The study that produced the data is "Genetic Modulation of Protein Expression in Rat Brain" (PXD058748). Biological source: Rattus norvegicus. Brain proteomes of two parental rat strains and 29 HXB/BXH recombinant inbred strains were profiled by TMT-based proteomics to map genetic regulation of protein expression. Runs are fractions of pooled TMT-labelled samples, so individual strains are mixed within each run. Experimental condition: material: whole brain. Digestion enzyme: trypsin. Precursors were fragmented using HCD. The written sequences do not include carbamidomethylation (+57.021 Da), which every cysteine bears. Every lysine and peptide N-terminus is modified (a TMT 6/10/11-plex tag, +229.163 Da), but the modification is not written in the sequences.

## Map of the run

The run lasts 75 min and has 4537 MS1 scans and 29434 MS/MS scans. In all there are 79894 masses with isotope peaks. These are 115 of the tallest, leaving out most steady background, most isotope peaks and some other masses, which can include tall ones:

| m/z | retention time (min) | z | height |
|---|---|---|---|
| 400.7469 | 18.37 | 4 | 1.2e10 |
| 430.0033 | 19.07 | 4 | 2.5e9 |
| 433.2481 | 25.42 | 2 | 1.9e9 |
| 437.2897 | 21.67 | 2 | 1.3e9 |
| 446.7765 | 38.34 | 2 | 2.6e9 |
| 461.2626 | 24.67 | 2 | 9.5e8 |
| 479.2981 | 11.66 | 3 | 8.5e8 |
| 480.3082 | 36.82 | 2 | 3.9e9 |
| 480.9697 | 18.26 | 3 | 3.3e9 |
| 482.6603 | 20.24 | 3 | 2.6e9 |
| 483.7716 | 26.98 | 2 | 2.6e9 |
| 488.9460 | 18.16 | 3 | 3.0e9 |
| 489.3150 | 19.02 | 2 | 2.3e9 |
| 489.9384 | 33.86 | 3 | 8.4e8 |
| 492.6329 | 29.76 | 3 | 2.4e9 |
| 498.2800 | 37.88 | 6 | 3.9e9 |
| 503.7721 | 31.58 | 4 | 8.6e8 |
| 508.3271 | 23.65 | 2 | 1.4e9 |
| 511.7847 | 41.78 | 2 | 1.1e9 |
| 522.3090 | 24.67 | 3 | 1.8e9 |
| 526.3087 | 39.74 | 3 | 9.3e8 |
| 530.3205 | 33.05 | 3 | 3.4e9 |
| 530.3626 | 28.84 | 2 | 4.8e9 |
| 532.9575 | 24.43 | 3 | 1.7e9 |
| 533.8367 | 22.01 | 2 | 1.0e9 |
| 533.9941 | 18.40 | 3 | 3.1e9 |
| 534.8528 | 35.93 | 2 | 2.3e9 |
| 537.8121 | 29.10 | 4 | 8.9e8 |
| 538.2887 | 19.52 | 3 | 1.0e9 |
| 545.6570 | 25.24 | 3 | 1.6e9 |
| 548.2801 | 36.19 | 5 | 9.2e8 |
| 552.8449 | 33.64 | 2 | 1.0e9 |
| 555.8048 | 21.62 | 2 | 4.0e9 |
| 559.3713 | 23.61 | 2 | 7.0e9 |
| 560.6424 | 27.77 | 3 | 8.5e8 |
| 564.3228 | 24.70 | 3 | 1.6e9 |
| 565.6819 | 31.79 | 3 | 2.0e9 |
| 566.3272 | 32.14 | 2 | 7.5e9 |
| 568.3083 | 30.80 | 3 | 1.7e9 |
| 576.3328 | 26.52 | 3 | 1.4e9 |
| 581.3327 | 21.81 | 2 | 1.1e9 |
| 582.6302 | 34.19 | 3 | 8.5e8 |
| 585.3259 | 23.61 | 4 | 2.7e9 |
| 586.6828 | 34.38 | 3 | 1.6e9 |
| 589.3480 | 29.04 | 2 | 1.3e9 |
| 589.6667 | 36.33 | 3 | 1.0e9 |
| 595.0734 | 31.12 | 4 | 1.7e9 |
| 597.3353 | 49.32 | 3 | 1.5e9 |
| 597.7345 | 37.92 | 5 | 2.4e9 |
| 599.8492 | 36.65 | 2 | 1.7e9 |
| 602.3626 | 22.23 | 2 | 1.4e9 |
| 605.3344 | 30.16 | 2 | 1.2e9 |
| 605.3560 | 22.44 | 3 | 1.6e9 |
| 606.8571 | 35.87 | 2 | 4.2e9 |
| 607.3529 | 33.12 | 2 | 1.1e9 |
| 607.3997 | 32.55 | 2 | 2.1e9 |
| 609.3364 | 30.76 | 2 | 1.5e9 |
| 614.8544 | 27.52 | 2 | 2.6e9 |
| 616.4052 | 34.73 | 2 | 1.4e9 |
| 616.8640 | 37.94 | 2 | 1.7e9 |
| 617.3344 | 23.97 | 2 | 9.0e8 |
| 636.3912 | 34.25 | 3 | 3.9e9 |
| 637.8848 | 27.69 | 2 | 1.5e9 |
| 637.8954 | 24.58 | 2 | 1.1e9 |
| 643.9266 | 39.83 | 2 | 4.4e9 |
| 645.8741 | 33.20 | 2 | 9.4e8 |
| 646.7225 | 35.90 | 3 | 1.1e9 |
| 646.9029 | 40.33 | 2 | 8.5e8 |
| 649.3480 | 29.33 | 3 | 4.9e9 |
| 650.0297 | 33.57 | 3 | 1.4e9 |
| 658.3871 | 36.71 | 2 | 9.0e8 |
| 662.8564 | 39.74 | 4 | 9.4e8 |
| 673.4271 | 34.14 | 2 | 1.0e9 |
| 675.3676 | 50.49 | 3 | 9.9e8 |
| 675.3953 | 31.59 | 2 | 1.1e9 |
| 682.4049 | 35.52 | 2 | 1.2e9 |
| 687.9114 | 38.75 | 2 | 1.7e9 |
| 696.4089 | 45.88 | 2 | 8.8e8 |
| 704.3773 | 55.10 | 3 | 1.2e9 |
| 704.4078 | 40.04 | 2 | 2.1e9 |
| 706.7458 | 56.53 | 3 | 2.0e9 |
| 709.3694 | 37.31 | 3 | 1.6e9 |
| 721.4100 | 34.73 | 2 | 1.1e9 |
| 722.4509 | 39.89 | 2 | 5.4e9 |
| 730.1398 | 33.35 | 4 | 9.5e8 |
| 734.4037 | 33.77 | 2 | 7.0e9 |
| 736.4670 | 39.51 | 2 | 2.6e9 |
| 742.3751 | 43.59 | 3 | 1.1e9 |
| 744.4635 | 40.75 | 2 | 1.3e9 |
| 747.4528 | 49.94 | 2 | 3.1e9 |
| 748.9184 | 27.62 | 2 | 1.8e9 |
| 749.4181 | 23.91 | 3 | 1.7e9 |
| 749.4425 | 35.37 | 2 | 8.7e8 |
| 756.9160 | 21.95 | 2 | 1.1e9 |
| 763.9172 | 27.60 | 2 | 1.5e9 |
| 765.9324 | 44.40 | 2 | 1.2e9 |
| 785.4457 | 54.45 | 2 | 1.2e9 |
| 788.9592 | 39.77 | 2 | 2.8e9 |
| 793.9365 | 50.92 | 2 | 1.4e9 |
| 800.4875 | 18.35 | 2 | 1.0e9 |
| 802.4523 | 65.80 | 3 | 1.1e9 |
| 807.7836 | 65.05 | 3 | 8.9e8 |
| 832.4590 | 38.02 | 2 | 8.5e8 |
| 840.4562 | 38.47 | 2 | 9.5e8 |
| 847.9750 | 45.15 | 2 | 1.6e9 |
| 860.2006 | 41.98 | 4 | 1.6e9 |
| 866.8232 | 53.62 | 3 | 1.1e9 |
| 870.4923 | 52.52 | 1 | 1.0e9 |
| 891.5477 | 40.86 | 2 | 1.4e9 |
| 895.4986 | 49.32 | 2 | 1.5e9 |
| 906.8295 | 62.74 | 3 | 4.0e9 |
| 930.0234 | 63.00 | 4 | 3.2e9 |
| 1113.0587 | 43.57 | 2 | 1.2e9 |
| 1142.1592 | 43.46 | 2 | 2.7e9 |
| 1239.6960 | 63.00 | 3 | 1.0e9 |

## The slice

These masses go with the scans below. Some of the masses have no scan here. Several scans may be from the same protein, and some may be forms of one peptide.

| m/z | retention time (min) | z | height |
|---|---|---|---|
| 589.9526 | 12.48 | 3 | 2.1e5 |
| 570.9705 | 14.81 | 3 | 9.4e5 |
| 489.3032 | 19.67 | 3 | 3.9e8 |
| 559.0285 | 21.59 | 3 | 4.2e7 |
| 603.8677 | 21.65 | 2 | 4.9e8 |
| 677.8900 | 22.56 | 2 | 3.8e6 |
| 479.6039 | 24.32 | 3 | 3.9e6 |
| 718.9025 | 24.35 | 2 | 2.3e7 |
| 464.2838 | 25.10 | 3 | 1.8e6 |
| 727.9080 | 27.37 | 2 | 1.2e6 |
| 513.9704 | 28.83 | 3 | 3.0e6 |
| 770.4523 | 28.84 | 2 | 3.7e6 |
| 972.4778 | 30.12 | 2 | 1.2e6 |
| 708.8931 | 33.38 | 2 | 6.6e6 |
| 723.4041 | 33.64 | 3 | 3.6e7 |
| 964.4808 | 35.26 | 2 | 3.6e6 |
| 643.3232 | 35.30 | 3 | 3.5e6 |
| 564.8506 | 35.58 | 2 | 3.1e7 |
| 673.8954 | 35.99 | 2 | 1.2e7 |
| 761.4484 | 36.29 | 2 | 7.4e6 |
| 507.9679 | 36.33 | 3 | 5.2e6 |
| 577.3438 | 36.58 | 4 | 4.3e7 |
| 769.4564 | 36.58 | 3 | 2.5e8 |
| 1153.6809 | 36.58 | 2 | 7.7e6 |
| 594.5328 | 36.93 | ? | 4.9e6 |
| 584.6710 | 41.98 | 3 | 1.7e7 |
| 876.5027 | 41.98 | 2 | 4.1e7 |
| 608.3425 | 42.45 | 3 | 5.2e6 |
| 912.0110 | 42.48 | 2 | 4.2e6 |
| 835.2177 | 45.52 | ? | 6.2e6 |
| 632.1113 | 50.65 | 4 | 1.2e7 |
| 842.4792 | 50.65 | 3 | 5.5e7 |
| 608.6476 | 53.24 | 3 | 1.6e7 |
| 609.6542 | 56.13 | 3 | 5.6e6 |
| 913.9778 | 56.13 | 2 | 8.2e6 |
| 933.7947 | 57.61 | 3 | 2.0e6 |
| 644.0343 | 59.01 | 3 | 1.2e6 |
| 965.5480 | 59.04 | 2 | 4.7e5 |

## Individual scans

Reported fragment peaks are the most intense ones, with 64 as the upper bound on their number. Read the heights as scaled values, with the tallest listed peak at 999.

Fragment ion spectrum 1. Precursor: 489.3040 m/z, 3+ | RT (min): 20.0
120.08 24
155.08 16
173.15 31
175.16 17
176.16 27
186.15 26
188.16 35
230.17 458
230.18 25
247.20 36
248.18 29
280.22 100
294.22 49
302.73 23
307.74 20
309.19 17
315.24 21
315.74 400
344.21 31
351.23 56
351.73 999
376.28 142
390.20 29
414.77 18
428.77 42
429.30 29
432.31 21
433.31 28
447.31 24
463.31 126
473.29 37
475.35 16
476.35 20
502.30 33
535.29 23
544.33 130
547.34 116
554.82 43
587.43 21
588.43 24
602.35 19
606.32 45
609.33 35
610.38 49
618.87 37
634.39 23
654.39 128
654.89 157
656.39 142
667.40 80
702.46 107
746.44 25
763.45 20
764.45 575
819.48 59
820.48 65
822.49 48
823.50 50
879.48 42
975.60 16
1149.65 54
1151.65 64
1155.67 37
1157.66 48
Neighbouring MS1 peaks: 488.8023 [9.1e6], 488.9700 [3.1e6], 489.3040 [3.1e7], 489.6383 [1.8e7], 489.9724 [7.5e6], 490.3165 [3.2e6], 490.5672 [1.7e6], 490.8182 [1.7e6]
Peptide matches:
1. KDPGFSK	0.99
Explained peaks: 376.28 y1; 463.31 y2; 610.38 y3; 667.40 y4; 764.45 y5; 879.48 y6; 587.43 b1; 294.22 b1 2+; 702.46 b2; 351.73 b2 2+; 428.77 b4 2+; 502.30 b5 2+; 746.44 y5-H2O; 155.08 int PG; 120.08 immonium F; 230.17 tag ion

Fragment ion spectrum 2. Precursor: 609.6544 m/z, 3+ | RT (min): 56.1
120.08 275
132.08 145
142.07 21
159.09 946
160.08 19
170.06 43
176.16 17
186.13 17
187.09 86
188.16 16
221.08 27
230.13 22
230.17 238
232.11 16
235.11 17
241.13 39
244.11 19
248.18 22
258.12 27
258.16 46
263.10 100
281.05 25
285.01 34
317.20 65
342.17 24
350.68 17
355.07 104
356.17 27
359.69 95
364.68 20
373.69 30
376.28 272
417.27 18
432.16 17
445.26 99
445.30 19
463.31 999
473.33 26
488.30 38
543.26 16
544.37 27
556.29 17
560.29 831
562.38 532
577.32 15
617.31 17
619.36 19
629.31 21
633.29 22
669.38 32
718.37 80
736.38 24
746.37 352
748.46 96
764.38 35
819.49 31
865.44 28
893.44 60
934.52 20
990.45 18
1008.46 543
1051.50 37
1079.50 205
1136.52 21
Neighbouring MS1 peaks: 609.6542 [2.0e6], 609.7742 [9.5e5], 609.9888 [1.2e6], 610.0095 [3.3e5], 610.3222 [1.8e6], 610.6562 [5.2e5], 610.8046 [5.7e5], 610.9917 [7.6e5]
Peptide matches:
1. SQDWFDAWVSK	0.99
Explained peaks: 376.28 y1; 463.31 y2; 562.38 y3; 748.46 y4; 819.49 y5; 934.52 y6; 317.20 b1; 445.26 b2; 560.29 b3; 746.37 b4; 893.44 b5; 1008.46 b6; 1079.50 b7; 445.30 y2-H2O; 544.37 y3-H2O; 543.26 b3-NH3; 990.45 b6-H2O; 417.27 a2; 718.37 a4; 865.44 a5; 1051.50 a7; 230.13 int AW-CO; 235.11 int FD-CO; 258.12 int AW; 263.10 int FD; 120.08 immonium F; 159.09 immonium W; 230.17 tag ion

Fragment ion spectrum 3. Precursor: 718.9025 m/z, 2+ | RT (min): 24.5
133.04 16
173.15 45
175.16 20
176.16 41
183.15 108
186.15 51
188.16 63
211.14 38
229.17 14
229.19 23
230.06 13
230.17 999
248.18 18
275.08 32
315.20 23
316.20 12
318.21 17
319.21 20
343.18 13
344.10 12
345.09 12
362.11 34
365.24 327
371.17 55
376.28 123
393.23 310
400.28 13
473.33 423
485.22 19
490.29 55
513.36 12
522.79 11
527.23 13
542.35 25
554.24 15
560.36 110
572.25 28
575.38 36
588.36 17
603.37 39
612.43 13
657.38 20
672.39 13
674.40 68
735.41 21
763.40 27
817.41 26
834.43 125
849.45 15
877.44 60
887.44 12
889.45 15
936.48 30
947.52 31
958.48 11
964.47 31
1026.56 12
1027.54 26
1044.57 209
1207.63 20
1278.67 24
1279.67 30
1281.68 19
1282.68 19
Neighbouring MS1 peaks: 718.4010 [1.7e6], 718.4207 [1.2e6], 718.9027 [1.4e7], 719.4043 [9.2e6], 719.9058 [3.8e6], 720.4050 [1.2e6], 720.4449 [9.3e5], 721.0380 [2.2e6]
Peptide matches:
1. YPICNSPK	0.99
Explained peaks: 376.28 y1; 473.33 y2; 560.36 y3; 674.40 y4; 834.43 y5; 947.52 y6; 1044.57 y7; 522.79 y7 2+; 393.23 b1; 490.29 b2; 603.37 b3; 763.40 b4; 877.44 b5; 964.47 b6; 542.35 y3-H2O; 657.38 y4-NH3; 817.41 y5-NH3; 1026.56 y7-H2O; 1027.54 y7-NH3; 365.24 a1; 575.38 a3; 735.41 a4; 849.45 a5; 936.48 a6; 183.15 int PI-CO; 211.14 int PI; 275.08 int CN; 344.10 int CNS-H2O; 362.11 int CNS; 371.17 int PIC; 485.22 int PICN; 572.25 int PICNS; 133.04 immonium C(cam); 230.17 tag ion

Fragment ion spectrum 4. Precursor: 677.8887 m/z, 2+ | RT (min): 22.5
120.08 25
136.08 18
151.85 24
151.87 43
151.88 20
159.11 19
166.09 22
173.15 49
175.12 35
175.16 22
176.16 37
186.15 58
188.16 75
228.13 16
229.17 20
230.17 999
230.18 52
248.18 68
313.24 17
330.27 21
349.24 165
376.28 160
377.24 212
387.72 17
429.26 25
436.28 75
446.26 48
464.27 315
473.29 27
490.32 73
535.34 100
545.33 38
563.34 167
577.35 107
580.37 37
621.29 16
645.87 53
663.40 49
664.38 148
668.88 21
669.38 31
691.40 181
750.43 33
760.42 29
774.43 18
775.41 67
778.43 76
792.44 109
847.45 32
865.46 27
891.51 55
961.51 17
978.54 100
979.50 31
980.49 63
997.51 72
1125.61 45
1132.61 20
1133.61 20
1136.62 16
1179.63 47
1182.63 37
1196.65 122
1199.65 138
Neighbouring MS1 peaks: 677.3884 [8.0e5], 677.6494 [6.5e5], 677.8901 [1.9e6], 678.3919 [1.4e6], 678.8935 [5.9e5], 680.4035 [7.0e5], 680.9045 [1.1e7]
Peptide matches:
1. FSVQSSNK	0.99
Explained peaks: 376.28 y1; 490.32 y2; 577.35 y3; 664.38 y4; 792.44 y5; 891.51 y6; 446.26 y6 2+; 978.54 y7; 377.24 b1; 464.27 b2; 563.34 b3; 691.40 b4; 778.43 b5; 865.46 b6; 979.50 b7; 473.29 y2-NH3; 774.43 y5-H2O; 775.41 y5-NH3; 387.72 y5-H2O 2+; 545.33 b3-H2O; 760.42 b5-H2O; 847.45 b6-H2O; 349.24 a1; 436.28 a2; 535.34 a3; 663.40 a4; 750.43 a5; 668.88 precursor-H2O 2+; 669.38 precursor-NH3 2+; 228.13 int VQ; 120.08 immonium F; 230.17 tag ion

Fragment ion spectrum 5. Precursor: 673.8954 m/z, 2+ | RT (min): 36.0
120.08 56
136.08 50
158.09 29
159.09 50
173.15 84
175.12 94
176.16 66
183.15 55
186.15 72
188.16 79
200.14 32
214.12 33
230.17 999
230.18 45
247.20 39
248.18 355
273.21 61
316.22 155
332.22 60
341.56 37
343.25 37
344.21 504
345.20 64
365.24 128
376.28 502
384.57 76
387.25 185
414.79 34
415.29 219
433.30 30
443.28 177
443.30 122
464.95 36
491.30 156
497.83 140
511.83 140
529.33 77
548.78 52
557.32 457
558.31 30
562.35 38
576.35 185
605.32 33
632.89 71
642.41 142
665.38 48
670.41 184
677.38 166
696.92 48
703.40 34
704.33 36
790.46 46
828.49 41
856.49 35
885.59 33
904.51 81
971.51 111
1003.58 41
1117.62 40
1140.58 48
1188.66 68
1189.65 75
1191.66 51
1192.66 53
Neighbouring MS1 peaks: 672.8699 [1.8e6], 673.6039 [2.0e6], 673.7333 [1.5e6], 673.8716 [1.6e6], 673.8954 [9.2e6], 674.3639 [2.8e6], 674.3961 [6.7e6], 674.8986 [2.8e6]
Peptide matches:
1. NVNLWDK	0.99
Explained peaks: 376.28 y1; 491.30 y2; 677.38 y3; 790.46 y4; 904.51 y5; 1003.58 y6; 344.21 b1; 443.28 b2; 557.32 b3; 670.41 b4; 856.49 b5; 971.51 b6; 316.22 a1; 415.29 a2; 529.33 a3; 642.41 a4; 828.49 a5; 665.38 precursor-NH3 2+; 214.12 int VN; 159.09 immonium W; 230.17 tag ion

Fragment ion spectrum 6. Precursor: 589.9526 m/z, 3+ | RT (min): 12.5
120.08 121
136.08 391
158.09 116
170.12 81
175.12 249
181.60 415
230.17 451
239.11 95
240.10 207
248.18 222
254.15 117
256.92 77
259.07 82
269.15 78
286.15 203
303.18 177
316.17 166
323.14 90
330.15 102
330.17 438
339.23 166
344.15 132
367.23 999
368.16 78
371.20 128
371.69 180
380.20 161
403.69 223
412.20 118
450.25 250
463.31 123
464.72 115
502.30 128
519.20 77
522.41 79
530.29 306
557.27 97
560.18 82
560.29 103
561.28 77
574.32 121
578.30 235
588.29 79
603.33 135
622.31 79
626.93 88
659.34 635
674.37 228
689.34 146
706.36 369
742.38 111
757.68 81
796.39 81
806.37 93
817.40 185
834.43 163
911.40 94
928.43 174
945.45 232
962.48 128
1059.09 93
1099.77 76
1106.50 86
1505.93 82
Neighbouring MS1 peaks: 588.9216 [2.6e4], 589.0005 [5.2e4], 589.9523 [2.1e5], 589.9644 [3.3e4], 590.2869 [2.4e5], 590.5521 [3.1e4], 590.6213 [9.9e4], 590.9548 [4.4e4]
Peptide matches:
1. HYEM[+15.9949]QQQQFQR	0.99
Explained peaks: 175.12 y1; 303.18 y2; 450.25 y3; 578.30 y4; 706.36 y5; 834.43 y6; 962.48 y7; 367.23 b1; 530.29 b2; 659.34 b3; 330.17 b3 2+; 806.37 b4; 403.69 b4 2+; 158.09 y1-NH3; 286.15 y2-NH3; 560.29 y4-H2O; 561.28 y4-NH3; 689.34 y5-NH3; 817.40 y6-NH3; 945.45 y7-NH3; 742.38 b4-CH4SO; 339.23 a1; 502.30 a2; 120.08 immonium F; 136.08 immonium Y; 230.17 tag ion

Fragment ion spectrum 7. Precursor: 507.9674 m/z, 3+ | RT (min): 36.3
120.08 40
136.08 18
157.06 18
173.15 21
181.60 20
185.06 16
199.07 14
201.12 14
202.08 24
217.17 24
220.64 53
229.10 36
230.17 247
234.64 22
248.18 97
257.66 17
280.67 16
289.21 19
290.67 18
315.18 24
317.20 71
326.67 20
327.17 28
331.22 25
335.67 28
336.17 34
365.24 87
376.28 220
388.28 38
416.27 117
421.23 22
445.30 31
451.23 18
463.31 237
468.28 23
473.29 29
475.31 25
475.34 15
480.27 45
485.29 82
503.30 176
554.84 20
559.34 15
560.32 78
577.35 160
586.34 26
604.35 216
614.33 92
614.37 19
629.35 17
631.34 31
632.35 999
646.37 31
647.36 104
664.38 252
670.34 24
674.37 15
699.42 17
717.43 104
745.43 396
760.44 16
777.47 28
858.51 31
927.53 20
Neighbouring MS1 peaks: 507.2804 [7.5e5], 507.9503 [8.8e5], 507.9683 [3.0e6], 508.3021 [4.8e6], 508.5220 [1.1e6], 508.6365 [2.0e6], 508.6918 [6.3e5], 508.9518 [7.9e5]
Peptide matches:
1. SVSELLSNSK	0.99
Explained peaks: 376.28 y1; 463.31 y2; 577.35 y3; 664.38 y4; 777.47 y5; 317.20 b1; 416.27 b2; 503.30 b3; 632.35 b4; 745.43 b5; 858.51 b6; 445.30 y2-H2O; 559.34 y3-H2O; 560.32 y3-NH3; 280.67 y3-NH3 2+; 646.37 y4-H2O; 647.36 y4-NH3; 760.44 y5-NH3; 485.29 b3-H2O; 614.33 b4-H2O; 927.53 b7-H2O; 289.21 a1; 388.28 a2; 475.31 a3; 604.35 a4; 717.43 a5; 201.12 int LS; 202.08 int SN; 230.17 tag ion

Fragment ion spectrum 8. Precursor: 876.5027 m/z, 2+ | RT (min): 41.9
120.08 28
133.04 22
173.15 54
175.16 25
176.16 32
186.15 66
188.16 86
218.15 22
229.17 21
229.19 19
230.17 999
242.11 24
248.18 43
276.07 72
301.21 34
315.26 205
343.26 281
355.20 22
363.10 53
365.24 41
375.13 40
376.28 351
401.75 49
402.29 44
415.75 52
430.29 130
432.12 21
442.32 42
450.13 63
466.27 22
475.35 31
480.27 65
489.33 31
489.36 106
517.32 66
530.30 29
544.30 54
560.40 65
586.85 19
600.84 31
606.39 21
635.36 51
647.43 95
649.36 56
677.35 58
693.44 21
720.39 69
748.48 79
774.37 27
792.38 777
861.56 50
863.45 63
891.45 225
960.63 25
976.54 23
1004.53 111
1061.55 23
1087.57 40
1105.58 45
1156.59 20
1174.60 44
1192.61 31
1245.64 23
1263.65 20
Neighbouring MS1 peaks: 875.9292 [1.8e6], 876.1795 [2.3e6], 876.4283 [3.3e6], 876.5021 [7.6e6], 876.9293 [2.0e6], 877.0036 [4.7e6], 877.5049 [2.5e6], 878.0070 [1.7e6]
Peptide matches:
1. LSSCDVLTSAIK	0.99
Explained peaks: 376.28 y1; 489.36 y2; 560.40 y3; 647.43 y4; 748.48 y5; 861.56 y6; 960.63 y7; 343.26 b1; 430.29 b2; 517.32 b3; 677.35 b4; 792.38 b5; 891.45 b6; 1004.53 b7; 1105.58 b8; 1192.61 b9; 1263.65 b10; 774.37 b5-H2O; 1087.57 b8-H2O; 1174.60 b9-H2O; 1245.64 b10-H2O; 315.26 a1; 402.29 a2; 489.33 a3; 649.36 a4; 863.45 a6; 976.54 a7; 276.07 int CD; 363.10 int SCD; 375.13 int CDV; 450.13 int SSCD; 133.04 immonium C(cam); 230.17 tag ion

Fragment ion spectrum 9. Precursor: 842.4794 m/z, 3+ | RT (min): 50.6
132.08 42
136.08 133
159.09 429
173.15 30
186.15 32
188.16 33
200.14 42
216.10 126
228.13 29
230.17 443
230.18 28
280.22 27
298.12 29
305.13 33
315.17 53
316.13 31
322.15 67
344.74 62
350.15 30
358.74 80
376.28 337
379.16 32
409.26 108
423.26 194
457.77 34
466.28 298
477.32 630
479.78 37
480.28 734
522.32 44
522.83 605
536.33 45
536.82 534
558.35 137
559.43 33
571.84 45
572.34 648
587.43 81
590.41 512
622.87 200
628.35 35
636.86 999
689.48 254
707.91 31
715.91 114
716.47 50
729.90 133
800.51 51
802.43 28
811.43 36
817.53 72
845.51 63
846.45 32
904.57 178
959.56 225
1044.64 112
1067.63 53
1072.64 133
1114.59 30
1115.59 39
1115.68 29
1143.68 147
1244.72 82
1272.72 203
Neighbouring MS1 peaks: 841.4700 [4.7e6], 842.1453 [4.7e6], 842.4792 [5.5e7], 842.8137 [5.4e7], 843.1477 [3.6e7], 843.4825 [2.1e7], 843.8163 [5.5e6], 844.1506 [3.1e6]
Peptide matches:
1. KEENLAEWYSQVITK	0.99
Explained peaks: 376.28 y1; 477.32 y2; 590.41 y3; 689.48 y4; 817.53 y5; 904.57 y6; 1067.63 y7; 587.43 b1; 716.47 b2; 358.74 b2 2+; 845.51 b3; 423.26 b3 2+; 959.56 b4; 480.28 b4 2+; 1072.64 b5; 536.82 b5 2+; 1143.68 b6; 572.34 b6 2+; 1272.72 b7; 636.86 b7 2+; 729.90 b8 2+; 811.43 b9 2+; 800.51 y5-NH3; 628.35 b7-NH3 2+; 802.43 b9-H2O 2+; 559.43 a1; 1044.64 a5; 1115.68 a6; 1244.72 a7; 200.14 int NL-CO; 216.10 int SQ; 228.13 int NL; 298.12 int EW-H2O; 315.17 int SQV; 316.13 int EW; 322.15 int WY-CO; 350.15 int WY; 379.16 int YSQ; 136.08 immonium Y; 159.09 immonium W; 230.17 tag ion

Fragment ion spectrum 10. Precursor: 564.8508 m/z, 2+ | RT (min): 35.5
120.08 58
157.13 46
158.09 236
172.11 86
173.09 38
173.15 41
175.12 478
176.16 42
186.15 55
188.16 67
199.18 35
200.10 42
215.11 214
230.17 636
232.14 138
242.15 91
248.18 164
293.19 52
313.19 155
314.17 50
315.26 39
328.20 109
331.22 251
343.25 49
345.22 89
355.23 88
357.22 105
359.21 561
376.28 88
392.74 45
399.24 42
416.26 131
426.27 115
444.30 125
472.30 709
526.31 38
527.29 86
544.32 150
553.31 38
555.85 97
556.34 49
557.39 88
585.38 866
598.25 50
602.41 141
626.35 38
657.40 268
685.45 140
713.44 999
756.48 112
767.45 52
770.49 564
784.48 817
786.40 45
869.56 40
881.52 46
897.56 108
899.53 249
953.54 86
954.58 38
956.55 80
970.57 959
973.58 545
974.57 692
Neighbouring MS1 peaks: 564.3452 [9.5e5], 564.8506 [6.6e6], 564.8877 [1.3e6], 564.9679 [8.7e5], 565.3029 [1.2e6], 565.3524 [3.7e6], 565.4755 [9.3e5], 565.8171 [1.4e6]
Peptide matches:
1. ELLQAIGR	0.99
Explained peaks: 175.12 y1; 232.14 y2; 345.22 y3; 416.26 y4; 544.32 y5; 657.40 y6; 770.49 y7; 359.21 b1; 472.30 b2; 585.38 b3; 713.44 b4; 784.48 b5; 897.56 b6; 954.58 b7; 158.09 y1-NH3; 215.11 y2-NH3; 328.20 y3-NH3; 399.24 y4-NH3; 527.29 y5-NH3; 767.45 b5-NH3; 331.22 a1; 444.30 a2; 557.39 a3; 685.45 a4; 756.48 a5; 869.56 a6; 555.85 precursor-H2O 2+; 556.34 precursor-NH3 2+; 172.11 int QA-CO; 200.10 int QA; 242.15 int LQ; 313.19 int LQA; 355.23 int LLQ; 426.27 int LLQA; 230.17 tag ion

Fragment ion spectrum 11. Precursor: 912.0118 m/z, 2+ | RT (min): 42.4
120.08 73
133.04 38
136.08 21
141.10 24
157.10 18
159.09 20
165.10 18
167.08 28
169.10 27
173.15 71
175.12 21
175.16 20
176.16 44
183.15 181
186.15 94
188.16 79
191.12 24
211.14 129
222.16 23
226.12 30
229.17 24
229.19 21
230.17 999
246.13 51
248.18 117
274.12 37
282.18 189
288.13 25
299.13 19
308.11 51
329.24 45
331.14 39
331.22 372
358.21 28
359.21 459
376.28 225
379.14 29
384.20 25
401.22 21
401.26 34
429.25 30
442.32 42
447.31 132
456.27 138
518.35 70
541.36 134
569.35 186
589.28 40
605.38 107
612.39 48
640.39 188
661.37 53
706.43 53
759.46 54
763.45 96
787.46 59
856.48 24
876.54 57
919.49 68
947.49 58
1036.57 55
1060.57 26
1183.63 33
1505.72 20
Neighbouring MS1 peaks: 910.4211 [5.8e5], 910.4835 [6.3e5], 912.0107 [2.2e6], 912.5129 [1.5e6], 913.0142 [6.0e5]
Peptide matches:
1. EPLAFCLGTSAAK	0.99
Explained peaks: 376.28 y1; 447.31 y2; 518.35 y3; 605.38 y4; 706.43 y5; 763.45 y6; 876.54 y7; 1036.57 y8; 1183.63 y9; 359.21 b1; 456.27 b2; 569.35 b3; 640.39 b4; 787.46 b5; 947.49 b6; 1060.57 b7; 331.22 a1; 541.36 a3; 612.39 a4; 759.46 a5; 919.49 a6; 183.15 int PL-CO; 211.14 int PL; 246.13 int CL-CO; 274.12 int CL; 282.18 int PLA; 308.11 int FC; 331.14 int CLG; 379.14 int AFC; 429.25 int PLAF; 589.28 int PLAFC; 120.08 immonium F; 133.04 immonium C(cam); 230.17 tag ion

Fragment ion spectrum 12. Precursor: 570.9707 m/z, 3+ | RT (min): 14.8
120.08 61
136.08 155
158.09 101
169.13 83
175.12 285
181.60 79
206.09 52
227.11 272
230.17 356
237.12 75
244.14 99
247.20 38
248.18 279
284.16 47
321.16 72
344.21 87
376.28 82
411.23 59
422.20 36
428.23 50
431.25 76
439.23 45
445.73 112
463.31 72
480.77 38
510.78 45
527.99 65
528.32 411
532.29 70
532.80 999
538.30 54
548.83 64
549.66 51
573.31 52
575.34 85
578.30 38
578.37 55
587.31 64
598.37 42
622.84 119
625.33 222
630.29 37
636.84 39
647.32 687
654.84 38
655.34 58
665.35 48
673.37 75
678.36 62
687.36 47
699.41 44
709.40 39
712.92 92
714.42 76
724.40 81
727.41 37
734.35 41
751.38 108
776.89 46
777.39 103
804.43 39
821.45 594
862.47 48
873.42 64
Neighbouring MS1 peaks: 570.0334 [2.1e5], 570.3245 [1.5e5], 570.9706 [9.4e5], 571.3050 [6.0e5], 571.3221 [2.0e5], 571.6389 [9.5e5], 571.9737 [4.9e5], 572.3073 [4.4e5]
Peptide matches:
1. NSTDSRPVSVTYR	0.99
Explained peaks: 175.12 y1; 439.23 y3; 538.30 y4; 625.33 y5; 724.40 y6; 821.45 y7; 411.23 y7 2+; 532.80 y9 2+; 344.21 b1; 431.25 b2; 532.29 b3; 647.32 b4; 734.35 b5; 445.73 b6 2+; 587.31 b9 2+; 636.84 b10 2+; 687.36 b11 2+; 158.09 y1-NH3; 321.16 y2-NH3; 422.20 y3-NH3; 804.43 y7-NH3; 480.77 y8-NH3 2+; 630.29 b4-NH3; 873.42 b6-NH3; 578.30 b9-H2O 2+; 678.36 b11-H2O 2+; 244.14 int SR; 284.16 int PVS; 136.08 immonium Y; 230.17 tag ion

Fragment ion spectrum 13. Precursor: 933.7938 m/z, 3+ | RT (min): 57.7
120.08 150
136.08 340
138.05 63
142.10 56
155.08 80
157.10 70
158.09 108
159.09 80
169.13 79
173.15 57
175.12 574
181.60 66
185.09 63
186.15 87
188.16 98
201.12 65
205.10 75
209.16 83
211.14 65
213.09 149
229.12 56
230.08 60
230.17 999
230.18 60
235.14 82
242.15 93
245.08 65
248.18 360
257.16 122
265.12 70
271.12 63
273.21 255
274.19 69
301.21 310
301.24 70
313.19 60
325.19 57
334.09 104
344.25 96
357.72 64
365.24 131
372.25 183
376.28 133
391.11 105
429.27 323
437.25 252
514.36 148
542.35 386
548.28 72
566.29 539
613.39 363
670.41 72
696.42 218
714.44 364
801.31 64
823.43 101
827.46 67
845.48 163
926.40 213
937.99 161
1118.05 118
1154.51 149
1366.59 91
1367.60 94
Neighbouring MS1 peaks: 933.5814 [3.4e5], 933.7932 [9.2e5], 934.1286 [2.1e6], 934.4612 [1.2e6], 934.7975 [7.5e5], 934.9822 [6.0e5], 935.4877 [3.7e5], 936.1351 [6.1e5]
Peptide matches:
1. AAGLATMISTMRPDIDNMDEYVR	0.99
Explained peaks: 175.12 y1; 274.19 y2; 437.25 y3; 566.29 y4; 926.40 y7; 1154.51 y9; 1366.59 y11; 301.21 b1; 372.25 b2; 429.27 b3; 542.35 b4; 613.39 b5; 714.44 b6; 845.48 b7; 823.43 b14 2+; 158.09 y1-NH3; 257.16 y2-NH3; 548.28 y4-H2O; 696.42 b6-H2O; 827.46 b7-H2O; 273.21 a1; 344.25 a2; 514.36 a4; 185.09 int PD-CO; 201.12 int IS; 213.09 int PD; 229.12 int DI; 230.08 int DN; 242.15 int AGL; 245.08 int DE; 313.19 int AGLA; 136.08 immonium Y; 230.17 tag ion; 1367.60 y11 13C

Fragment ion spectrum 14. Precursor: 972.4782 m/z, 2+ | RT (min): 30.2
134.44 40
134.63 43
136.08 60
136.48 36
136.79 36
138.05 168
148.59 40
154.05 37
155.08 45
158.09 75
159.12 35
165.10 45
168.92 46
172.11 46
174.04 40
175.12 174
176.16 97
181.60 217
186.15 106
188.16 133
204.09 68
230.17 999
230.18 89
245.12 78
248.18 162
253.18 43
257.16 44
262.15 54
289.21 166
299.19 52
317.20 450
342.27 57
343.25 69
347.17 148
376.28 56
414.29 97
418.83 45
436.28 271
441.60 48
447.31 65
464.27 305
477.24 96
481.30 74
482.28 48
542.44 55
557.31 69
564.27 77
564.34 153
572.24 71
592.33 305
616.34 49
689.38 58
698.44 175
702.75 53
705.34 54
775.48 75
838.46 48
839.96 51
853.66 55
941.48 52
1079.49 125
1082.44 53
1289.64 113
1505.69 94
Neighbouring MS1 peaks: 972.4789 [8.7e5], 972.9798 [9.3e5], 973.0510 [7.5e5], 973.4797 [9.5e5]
Peptide matches:
1. SFQPLGPGYGM[+15.9949]SQSSR	0.99
Explained peaks: 175.12 y1; 262.15 y2; 477.24 y4; 564.27 y5; 317.20 b1; 464.27 b2; 592.33 b3; 689.38 b4; 158.09 y1-NH3; 245.12 y2-NH3; 289.21 a1; 436.28 a2; 564.34 a3; 136.08 immonium Y; 230.17 tag ion

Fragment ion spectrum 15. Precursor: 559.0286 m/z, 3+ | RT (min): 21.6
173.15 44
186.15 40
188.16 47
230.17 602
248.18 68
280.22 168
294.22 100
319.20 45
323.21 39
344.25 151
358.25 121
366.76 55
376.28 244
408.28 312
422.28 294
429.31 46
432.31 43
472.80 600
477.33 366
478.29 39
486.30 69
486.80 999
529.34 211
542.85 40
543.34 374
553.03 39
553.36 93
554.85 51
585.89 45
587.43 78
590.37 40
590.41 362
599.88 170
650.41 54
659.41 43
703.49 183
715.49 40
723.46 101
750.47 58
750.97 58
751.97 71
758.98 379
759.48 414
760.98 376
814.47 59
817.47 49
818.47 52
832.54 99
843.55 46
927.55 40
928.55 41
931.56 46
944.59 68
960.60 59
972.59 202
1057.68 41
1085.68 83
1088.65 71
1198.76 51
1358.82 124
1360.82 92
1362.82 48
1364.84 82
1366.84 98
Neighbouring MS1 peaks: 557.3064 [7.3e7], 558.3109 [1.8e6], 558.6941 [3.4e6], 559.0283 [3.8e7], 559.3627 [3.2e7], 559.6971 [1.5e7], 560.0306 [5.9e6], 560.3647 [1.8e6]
Peptide matches:
1. KQQEILTK	0.99
Explained peaks: 376.28 y1; 477.33 y2; 590.41 y3; 703.49 y4; 832.54 y5; 960.60 y6; 1088.65 y7; 587.43 b1; 294.22 b1 2+; 715.49 b2; 358.25 b2 2+; 843.55 b3; 422.28 b3 2+; 972.59 b4; 486.80 b4 2+; 1085.68 b5; 543.34 b5 2+; 1198.76 b6; 599.88 b6 2+; 650.41 b7 2+; 478.29 b4-NH3 2+; 944.59 a4; 1057.68 a5; 553.03 precursor-H2O 3+; 553.36 precursor-NH3 3+; 230.17 tag ion

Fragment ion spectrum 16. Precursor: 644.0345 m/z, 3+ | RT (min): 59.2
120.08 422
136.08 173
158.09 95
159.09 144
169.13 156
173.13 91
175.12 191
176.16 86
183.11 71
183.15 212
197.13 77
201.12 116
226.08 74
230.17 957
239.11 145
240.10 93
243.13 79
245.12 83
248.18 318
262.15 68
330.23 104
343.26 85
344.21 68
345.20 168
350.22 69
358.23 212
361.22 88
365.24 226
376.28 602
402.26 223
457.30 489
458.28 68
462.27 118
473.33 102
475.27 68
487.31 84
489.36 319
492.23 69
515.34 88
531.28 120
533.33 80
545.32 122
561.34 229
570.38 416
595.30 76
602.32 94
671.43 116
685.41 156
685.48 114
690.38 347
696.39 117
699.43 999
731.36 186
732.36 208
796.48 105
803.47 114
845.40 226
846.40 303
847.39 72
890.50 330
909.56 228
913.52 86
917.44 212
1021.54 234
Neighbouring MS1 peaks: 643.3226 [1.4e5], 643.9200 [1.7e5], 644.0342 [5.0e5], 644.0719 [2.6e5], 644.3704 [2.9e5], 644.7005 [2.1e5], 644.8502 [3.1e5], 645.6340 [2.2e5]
Peptide matches:
1. QVLEPLMSLEVTVSR	0.99
Explained peaks: 175.12 y1; 262.15 y2; 361.22 y3; 462.27 y4; 561.34 y5; 690.38 y6; 803.47 y7; 890.50 y8; 1021.54 y9; 358.23 b1; 457.30 b2; 570.38 b3; 699.43 b4; 796.48 b5; 909.56 b6; 158.09 y1-NH3; 245.12 y2-NH3; 330.23 a1; 671.43 a4; 230.17 tag ion

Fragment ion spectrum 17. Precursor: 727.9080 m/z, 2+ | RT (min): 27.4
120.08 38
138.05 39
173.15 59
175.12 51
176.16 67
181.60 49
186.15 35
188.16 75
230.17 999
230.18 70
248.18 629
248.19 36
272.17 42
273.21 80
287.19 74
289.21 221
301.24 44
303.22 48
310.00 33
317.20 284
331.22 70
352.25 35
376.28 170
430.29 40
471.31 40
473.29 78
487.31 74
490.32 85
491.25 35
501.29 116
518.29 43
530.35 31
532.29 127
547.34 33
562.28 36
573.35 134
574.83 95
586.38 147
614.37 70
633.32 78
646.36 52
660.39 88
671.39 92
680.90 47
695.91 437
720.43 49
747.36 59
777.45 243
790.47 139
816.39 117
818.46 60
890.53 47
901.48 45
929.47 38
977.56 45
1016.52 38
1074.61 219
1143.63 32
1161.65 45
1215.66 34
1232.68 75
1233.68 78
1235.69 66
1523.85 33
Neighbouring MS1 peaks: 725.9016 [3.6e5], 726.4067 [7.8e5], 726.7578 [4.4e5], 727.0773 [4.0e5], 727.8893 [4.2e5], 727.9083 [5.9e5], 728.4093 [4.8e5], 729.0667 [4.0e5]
Peptide matches:
1. SPSIGFM[+15.9949]NK	0.99
Explained peaks: 376.28 y1; 490.32 y2; 317.20 b1; 501.29 b3; 614.37 b4; 671.39 b5; 818.46 b6; 573.35 y3-CH4SO; 720.43 y4-CH4SO; 777.45 y5-CH4SO; 890.53 y6-CH4SO; 977.56 y7-CH4SO; 1074.61 y8-CH4SO; 289.21 a1; 473.29 a3; 586.38 a4; 790.47 a6; 695.91 precursor-CH4SO 2+; 120.08 immonium F; 230.17 tag ion

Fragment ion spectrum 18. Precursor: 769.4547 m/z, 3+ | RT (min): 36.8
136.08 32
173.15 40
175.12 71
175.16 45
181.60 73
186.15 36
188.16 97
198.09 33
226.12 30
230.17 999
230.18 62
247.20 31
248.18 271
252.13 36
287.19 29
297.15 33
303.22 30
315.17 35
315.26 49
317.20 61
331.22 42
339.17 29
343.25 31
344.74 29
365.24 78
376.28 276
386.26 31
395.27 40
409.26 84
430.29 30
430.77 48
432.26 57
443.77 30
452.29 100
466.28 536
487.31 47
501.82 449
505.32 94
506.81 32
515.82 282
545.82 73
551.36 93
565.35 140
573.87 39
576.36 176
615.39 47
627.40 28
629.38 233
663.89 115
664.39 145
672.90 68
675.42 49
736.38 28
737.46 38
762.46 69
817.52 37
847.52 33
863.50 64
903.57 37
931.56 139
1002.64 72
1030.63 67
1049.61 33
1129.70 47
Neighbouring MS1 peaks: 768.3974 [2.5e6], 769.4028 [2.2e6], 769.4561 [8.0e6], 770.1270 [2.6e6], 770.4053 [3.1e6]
Peptide matches:
1. TKENVVQSVTSVAEK	0.99
Explained peaks: 376.28 y1; 505.32 y2; 576.36 y3; 675.42 y4; 762.46 y5; 863.50 y6; 432.26 y6 2+; 1049.61 y8; 331.22 b1; 344.74 b2 2+; 817.52 b3; 409.26 b3 2+; 931.56 b4; 466.28 b4 2+; 1030.63 b5; 515.82 b5 2+; 1129.70 b6; 565.35 b6 2+; 629.38 b7 2+; 672.90 b8 2+; 487.31 y2-H2O; 506.81 b5-H2O 2+; 663.89 b8-H2O 2+; 303.22 a1; 903.57 a4; 1002.64 a5; 297.15 int VQS-H2O; 315.17 int VQS; 230.17 tag ion; 664.39 b8-H2O 2+ 13C

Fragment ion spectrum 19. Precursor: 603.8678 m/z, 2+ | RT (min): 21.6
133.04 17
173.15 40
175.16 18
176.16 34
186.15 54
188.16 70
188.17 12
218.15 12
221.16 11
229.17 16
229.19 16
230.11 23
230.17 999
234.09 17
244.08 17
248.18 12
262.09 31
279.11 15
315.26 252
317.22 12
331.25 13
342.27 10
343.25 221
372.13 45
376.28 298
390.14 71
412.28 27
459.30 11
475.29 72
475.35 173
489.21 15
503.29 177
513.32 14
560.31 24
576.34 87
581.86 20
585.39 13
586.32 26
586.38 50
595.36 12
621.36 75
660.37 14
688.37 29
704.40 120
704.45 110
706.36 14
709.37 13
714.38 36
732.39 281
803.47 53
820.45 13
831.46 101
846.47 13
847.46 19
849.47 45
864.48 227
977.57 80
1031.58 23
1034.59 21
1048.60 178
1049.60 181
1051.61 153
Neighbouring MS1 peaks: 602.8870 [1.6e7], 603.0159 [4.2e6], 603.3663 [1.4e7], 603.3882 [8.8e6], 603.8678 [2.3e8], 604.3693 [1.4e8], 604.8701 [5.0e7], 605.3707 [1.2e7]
Peptide matches: none found

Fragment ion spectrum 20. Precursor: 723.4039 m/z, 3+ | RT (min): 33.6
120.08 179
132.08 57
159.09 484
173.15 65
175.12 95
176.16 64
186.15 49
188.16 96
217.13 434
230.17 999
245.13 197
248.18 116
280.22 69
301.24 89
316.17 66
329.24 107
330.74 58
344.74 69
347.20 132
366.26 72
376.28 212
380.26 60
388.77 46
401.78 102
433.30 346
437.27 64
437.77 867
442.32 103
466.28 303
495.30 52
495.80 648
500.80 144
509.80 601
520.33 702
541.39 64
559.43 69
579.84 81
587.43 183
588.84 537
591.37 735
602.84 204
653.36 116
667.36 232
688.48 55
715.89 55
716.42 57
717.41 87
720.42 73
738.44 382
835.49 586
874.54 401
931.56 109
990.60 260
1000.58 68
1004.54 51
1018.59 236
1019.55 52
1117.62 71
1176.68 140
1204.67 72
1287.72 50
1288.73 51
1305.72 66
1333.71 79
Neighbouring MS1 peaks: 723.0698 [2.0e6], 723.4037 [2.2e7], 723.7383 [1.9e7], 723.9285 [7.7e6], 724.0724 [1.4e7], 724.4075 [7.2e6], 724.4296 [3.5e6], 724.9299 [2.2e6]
Peptide matches:
1. KTADGSWEPFASGK	0.99
Explained peaks: 376.28 y1; 433.30 y2; 520.33 y3; 591.37 y4; 738.44 y5; 835.49 y6; 587.43 b1; 688.48 b2; 344.74 b2 2+; 380.26 b3 2+; 874.54 b4; 437.77 b4 2+; 931.56 b5; 466.28 b5 2+; 1018.59 b6; 509.80 b6 2+; 1204.67 b7; 602.84 b7 2+; 1333.71 b8; 667.36 b8 2+; 715.89 b9 2+; 720.42 y5-H2O; 1000.58 b6-H2O; 500.80 b6-H2O 2+; 559.43 a1; 990.60 a6; 1176.68 a7; 1305.72 a8; 217.13 int PF-CO; 245.13 int PF; 316.17 int PFA; 120.08 immonium F; 159.09 immonium W; 230.17 tag ion

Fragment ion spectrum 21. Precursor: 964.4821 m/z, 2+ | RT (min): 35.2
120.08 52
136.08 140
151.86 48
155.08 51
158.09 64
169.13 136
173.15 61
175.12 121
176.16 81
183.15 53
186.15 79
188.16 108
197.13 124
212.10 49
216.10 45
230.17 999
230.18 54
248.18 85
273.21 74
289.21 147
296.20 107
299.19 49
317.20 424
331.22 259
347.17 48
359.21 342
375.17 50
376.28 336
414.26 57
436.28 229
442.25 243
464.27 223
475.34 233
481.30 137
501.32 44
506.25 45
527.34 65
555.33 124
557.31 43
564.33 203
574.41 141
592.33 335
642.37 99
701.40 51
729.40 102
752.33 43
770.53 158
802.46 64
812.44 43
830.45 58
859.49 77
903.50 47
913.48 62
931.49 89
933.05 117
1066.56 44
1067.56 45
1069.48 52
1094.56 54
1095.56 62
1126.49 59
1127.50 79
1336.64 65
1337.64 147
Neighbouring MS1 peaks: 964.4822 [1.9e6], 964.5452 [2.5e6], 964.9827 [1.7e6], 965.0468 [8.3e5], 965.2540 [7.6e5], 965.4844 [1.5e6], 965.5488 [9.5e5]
Compared with scan 14, the neutral mass is about 15.99 Da lighter. Shared peaks include that scan's b1, b2, b3 and y1.
Peptide matches:
1. SFQPLGPGYGMSQSSR	0.90
Explained peaks: 175.12 y1; 752.33 y7; 1069.48 y10; 1126.49 y11; 1336.64 y13; 317.20 b1; 464.27 b2; 592.33 b3; 859.49 b6; 158.09 y1-NH3; 289.21 a1; 436.28 a2; 564.33 a3; 212.10 int GPG; 375.17 int GPGY; 120.08 immonium F; 136.08 immonium Y; 230.17 tag ion; 1127.50 y11 13C

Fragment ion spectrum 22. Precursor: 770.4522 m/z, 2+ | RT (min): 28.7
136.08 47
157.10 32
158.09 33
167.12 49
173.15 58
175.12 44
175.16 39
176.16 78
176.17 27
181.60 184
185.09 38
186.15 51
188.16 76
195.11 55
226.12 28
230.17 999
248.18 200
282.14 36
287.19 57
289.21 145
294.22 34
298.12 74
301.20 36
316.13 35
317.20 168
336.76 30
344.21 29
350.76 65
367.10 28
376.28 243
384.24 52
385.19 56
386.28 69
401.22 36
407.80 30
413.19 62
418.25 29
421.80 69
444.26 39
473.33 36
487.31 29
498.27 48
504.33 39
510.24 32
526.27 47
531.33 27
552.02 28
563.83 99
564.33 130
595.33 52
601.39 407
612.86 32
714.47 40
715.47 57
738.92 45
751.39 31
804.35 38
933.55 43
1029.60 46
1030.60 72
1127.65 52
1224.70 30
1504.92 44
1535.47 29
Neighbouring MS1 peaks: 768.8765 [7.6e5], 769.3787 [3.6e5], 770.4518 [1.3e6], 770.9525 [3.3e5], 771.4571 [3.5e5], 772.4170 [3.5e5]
Peptide matches:
1. SPPPSMLPQK	0.99
Explained peaks: 376.28 y1; 504.33 y2; 601.39 y3; 714.47 y4; 1029.60 y7; 563.83 y8 2+; 317.20 b1; 487.31 y2-NH3; 289.21 a1; 282.14 int PPS; 298.12 int PSM-H2O; 316.13 int PSM; 413.19 int PPSM; 510.24 int PPPSM; 526.27 int PPSML; 230.17 tag ion; 564.33 y8 2+ 13C

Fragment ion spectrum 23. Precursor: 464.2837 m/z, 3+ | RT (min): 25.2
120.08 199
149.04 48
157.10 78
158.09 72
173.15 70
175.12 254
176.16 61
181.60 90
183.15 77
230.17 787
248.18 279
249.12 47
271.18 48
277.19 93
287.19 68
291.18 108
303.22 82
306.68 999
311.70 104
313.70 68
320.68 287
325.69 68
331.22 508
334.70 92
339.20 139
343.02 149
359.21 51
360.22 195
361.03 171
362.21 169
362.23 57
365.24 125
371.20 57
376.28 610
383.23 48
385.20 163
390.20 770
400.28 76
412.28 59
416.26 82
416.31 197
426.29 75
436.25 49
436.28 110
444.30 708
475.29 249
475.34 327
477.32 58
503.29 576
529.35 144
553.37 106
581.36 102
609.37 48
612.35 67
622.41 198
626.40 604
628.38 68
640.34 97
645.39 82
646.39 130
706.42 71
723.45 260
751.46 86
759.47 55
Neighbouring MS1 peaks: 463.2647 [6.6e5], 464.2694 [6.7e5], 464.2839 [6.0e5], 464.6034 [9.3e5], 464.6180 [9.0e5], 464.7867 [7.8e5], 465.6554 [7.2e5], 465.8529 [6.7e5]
Peptide matches:
1. TLHSPPLQLR	0.99
Explained peaks: 175.12 y1; 416.26 y3; 529.35 y4; 626.40 y5; 313.70 y5 2+; 723.45 y6; 362.23 y6 2+; 331.22 b1; 444.30 b2; 581.36 b3; 291.18 b3 2+; 334.70 b4 2+; 383.23 b5 2+; 158.09 y1-NH3; 271.18 y2-NH3; 609.37 y5-NH3; 706.42 y6-NH3; 426.29 b2-H2O; 325.69 b4-H2O 2+; 303.22 a1; 416.31 a2; 553.37 a3; 339.20 int PLQ; 436.25 int PPLQ; 230.17 tag ion

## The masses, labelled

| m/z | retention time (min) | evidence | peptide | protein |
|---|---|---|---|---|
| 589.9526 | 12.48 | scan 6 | HYEM[+15.9949]QQQQFQR | Ylpm1 |
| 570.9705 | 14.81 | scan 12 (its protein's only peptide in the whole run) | NSTDSRPVSVTYR | Wdr20 (rests on one peptide) |
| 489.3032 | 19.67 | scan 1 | KDPGFSK | Osbpl6 |
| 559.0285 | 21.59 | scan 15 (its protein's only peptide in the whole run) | KQQEILTK | Rims1 (or a close relative) (rests on one peptide) |
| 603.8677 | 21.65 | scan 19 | unassigned | - |
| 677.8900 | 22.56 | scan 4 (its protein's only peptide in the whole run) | FSVQSSNK | Wdr17 (rests on one peptide) |
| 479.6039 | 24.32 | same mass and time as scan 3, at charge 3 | YPICNSPK | Ptprz1 |
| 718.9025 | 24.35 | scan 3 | YPICNSPK | Ptprz1 |
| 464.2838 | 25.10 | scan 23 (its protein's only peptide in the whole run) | TLHSPPLQLR | Ppip5k1 (rests on one peptide) |
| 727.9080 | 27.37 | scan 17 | SPSIGFM[+15.9949]NK | Ube2h |
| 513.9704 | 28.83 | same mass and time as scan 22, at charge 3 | SPPPSMLPQK | Ptprz1 |
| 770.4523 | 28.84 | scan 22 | SPPPSMLPQK | Ptprz1 |
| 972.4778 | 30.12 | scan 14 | SFQPLGPGYGM[+15.9949]SQSSR | Clasp2 |
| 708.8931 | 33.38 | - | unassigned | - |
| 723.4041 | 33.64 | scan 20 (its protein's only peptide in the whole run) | KTADGSWEPFASGK | Ttr (rests on one peptide) |
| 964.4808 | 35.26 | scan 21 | SFQPLGPGYGMSQSSR | Clasp2 |
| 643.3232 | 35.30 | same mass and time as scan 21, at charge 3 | SFQPLGPGYGMSQSSR | Clasp2 |
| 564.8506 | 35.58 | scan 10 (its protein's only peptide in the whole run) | ELLQAIGR | Ccdc177 (rests on one peptide) |
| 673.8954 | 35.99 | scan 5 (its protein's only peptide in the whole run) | NVNLWDK | Tnrc6b (rests on one peptide) |
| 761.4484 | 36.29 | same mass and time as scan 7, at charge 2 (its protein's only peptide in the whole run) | SVSELLSNSK | Hace1 (rests on one peptide) |
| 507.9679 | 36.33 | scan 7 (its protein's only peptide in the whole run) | SVSELLSNSK | Hace1 (rests on one peptide) |
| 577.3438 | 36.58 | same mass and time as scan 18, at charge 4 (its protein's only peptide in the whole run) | TKENVVQSVTSVAEK | Sncg (rests on one peptide) |
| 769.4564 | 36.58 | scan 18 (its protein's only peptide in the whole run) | TKENVVQSVTSVAEK | Sncg (rests on one peptide) |
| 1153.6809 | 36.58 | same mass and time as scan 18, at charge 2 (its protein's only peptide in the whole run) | TKENVVQSVTSVAEK | Sncg (rests on one peptide) |
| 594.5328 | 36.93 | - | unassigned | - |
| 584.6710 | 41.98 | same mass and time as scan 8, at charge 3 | LSSCDVLTSAIK | Eprs1 |
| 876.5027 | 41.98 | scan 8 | LSSCDVLTSAIK | Eprs1 |
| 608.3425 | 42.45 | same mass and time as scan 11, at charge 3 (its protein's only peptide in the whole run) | EPLAFCLGTSAAK | Slc27a1 (rests on one peptide) |
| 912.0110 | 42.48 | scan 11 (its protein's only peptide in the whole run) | EPLAFCLGTSAAK | Slc27a1 (rests on one peptide) |
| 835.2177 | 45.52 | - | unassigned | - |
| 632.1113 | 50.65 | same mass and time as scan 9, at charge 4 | KEENLAEWYSQVITK | Eprs1 |
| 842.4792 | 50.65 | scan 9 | KEENLAEWYSQVITK | Eprs1 |
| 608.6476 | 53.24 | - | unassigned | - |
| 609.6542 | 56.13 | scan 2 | SQDWFDAWVSK | Osbpl6 |
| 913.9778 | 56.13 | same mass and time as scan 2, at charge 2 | SQDWFDAWVSK | Osbpl6 |
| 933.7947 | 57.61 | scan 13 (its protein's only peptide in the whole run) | AAGLATMISTMRPDIDNMDEYVR | Sf3b1 (rests on one peptide) |
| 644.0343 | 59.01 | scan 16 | QVLEPLMSLEVTVSR | Gfm2 |
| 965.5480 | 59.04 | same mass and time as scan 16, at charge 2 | QVLEPLMSLEVTVSR | Gfm2 |

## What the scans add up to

- Scans 1 and 2: 2 peptides of Oxysterol-binding protein (Osbpl6, A6HMH4). These scans cover residues 165-175 and 971-977 of its 984 residues.
- Scans 3 and 22: 2 peptides of Receptor-type tyrosine-protein phosphatase zeta (Ptprz1, Q62656). These scans cover residues 53-60 and 1506-1515 of its 2316 residues.
- Scans 8 and 9: 2 peptides of Bifunctional glutamate/proline--tRNA ligase (Eprs1, A0A8I6GJ92). These scans cover residues 89-100 and 1027-1041 of its 1519 residues.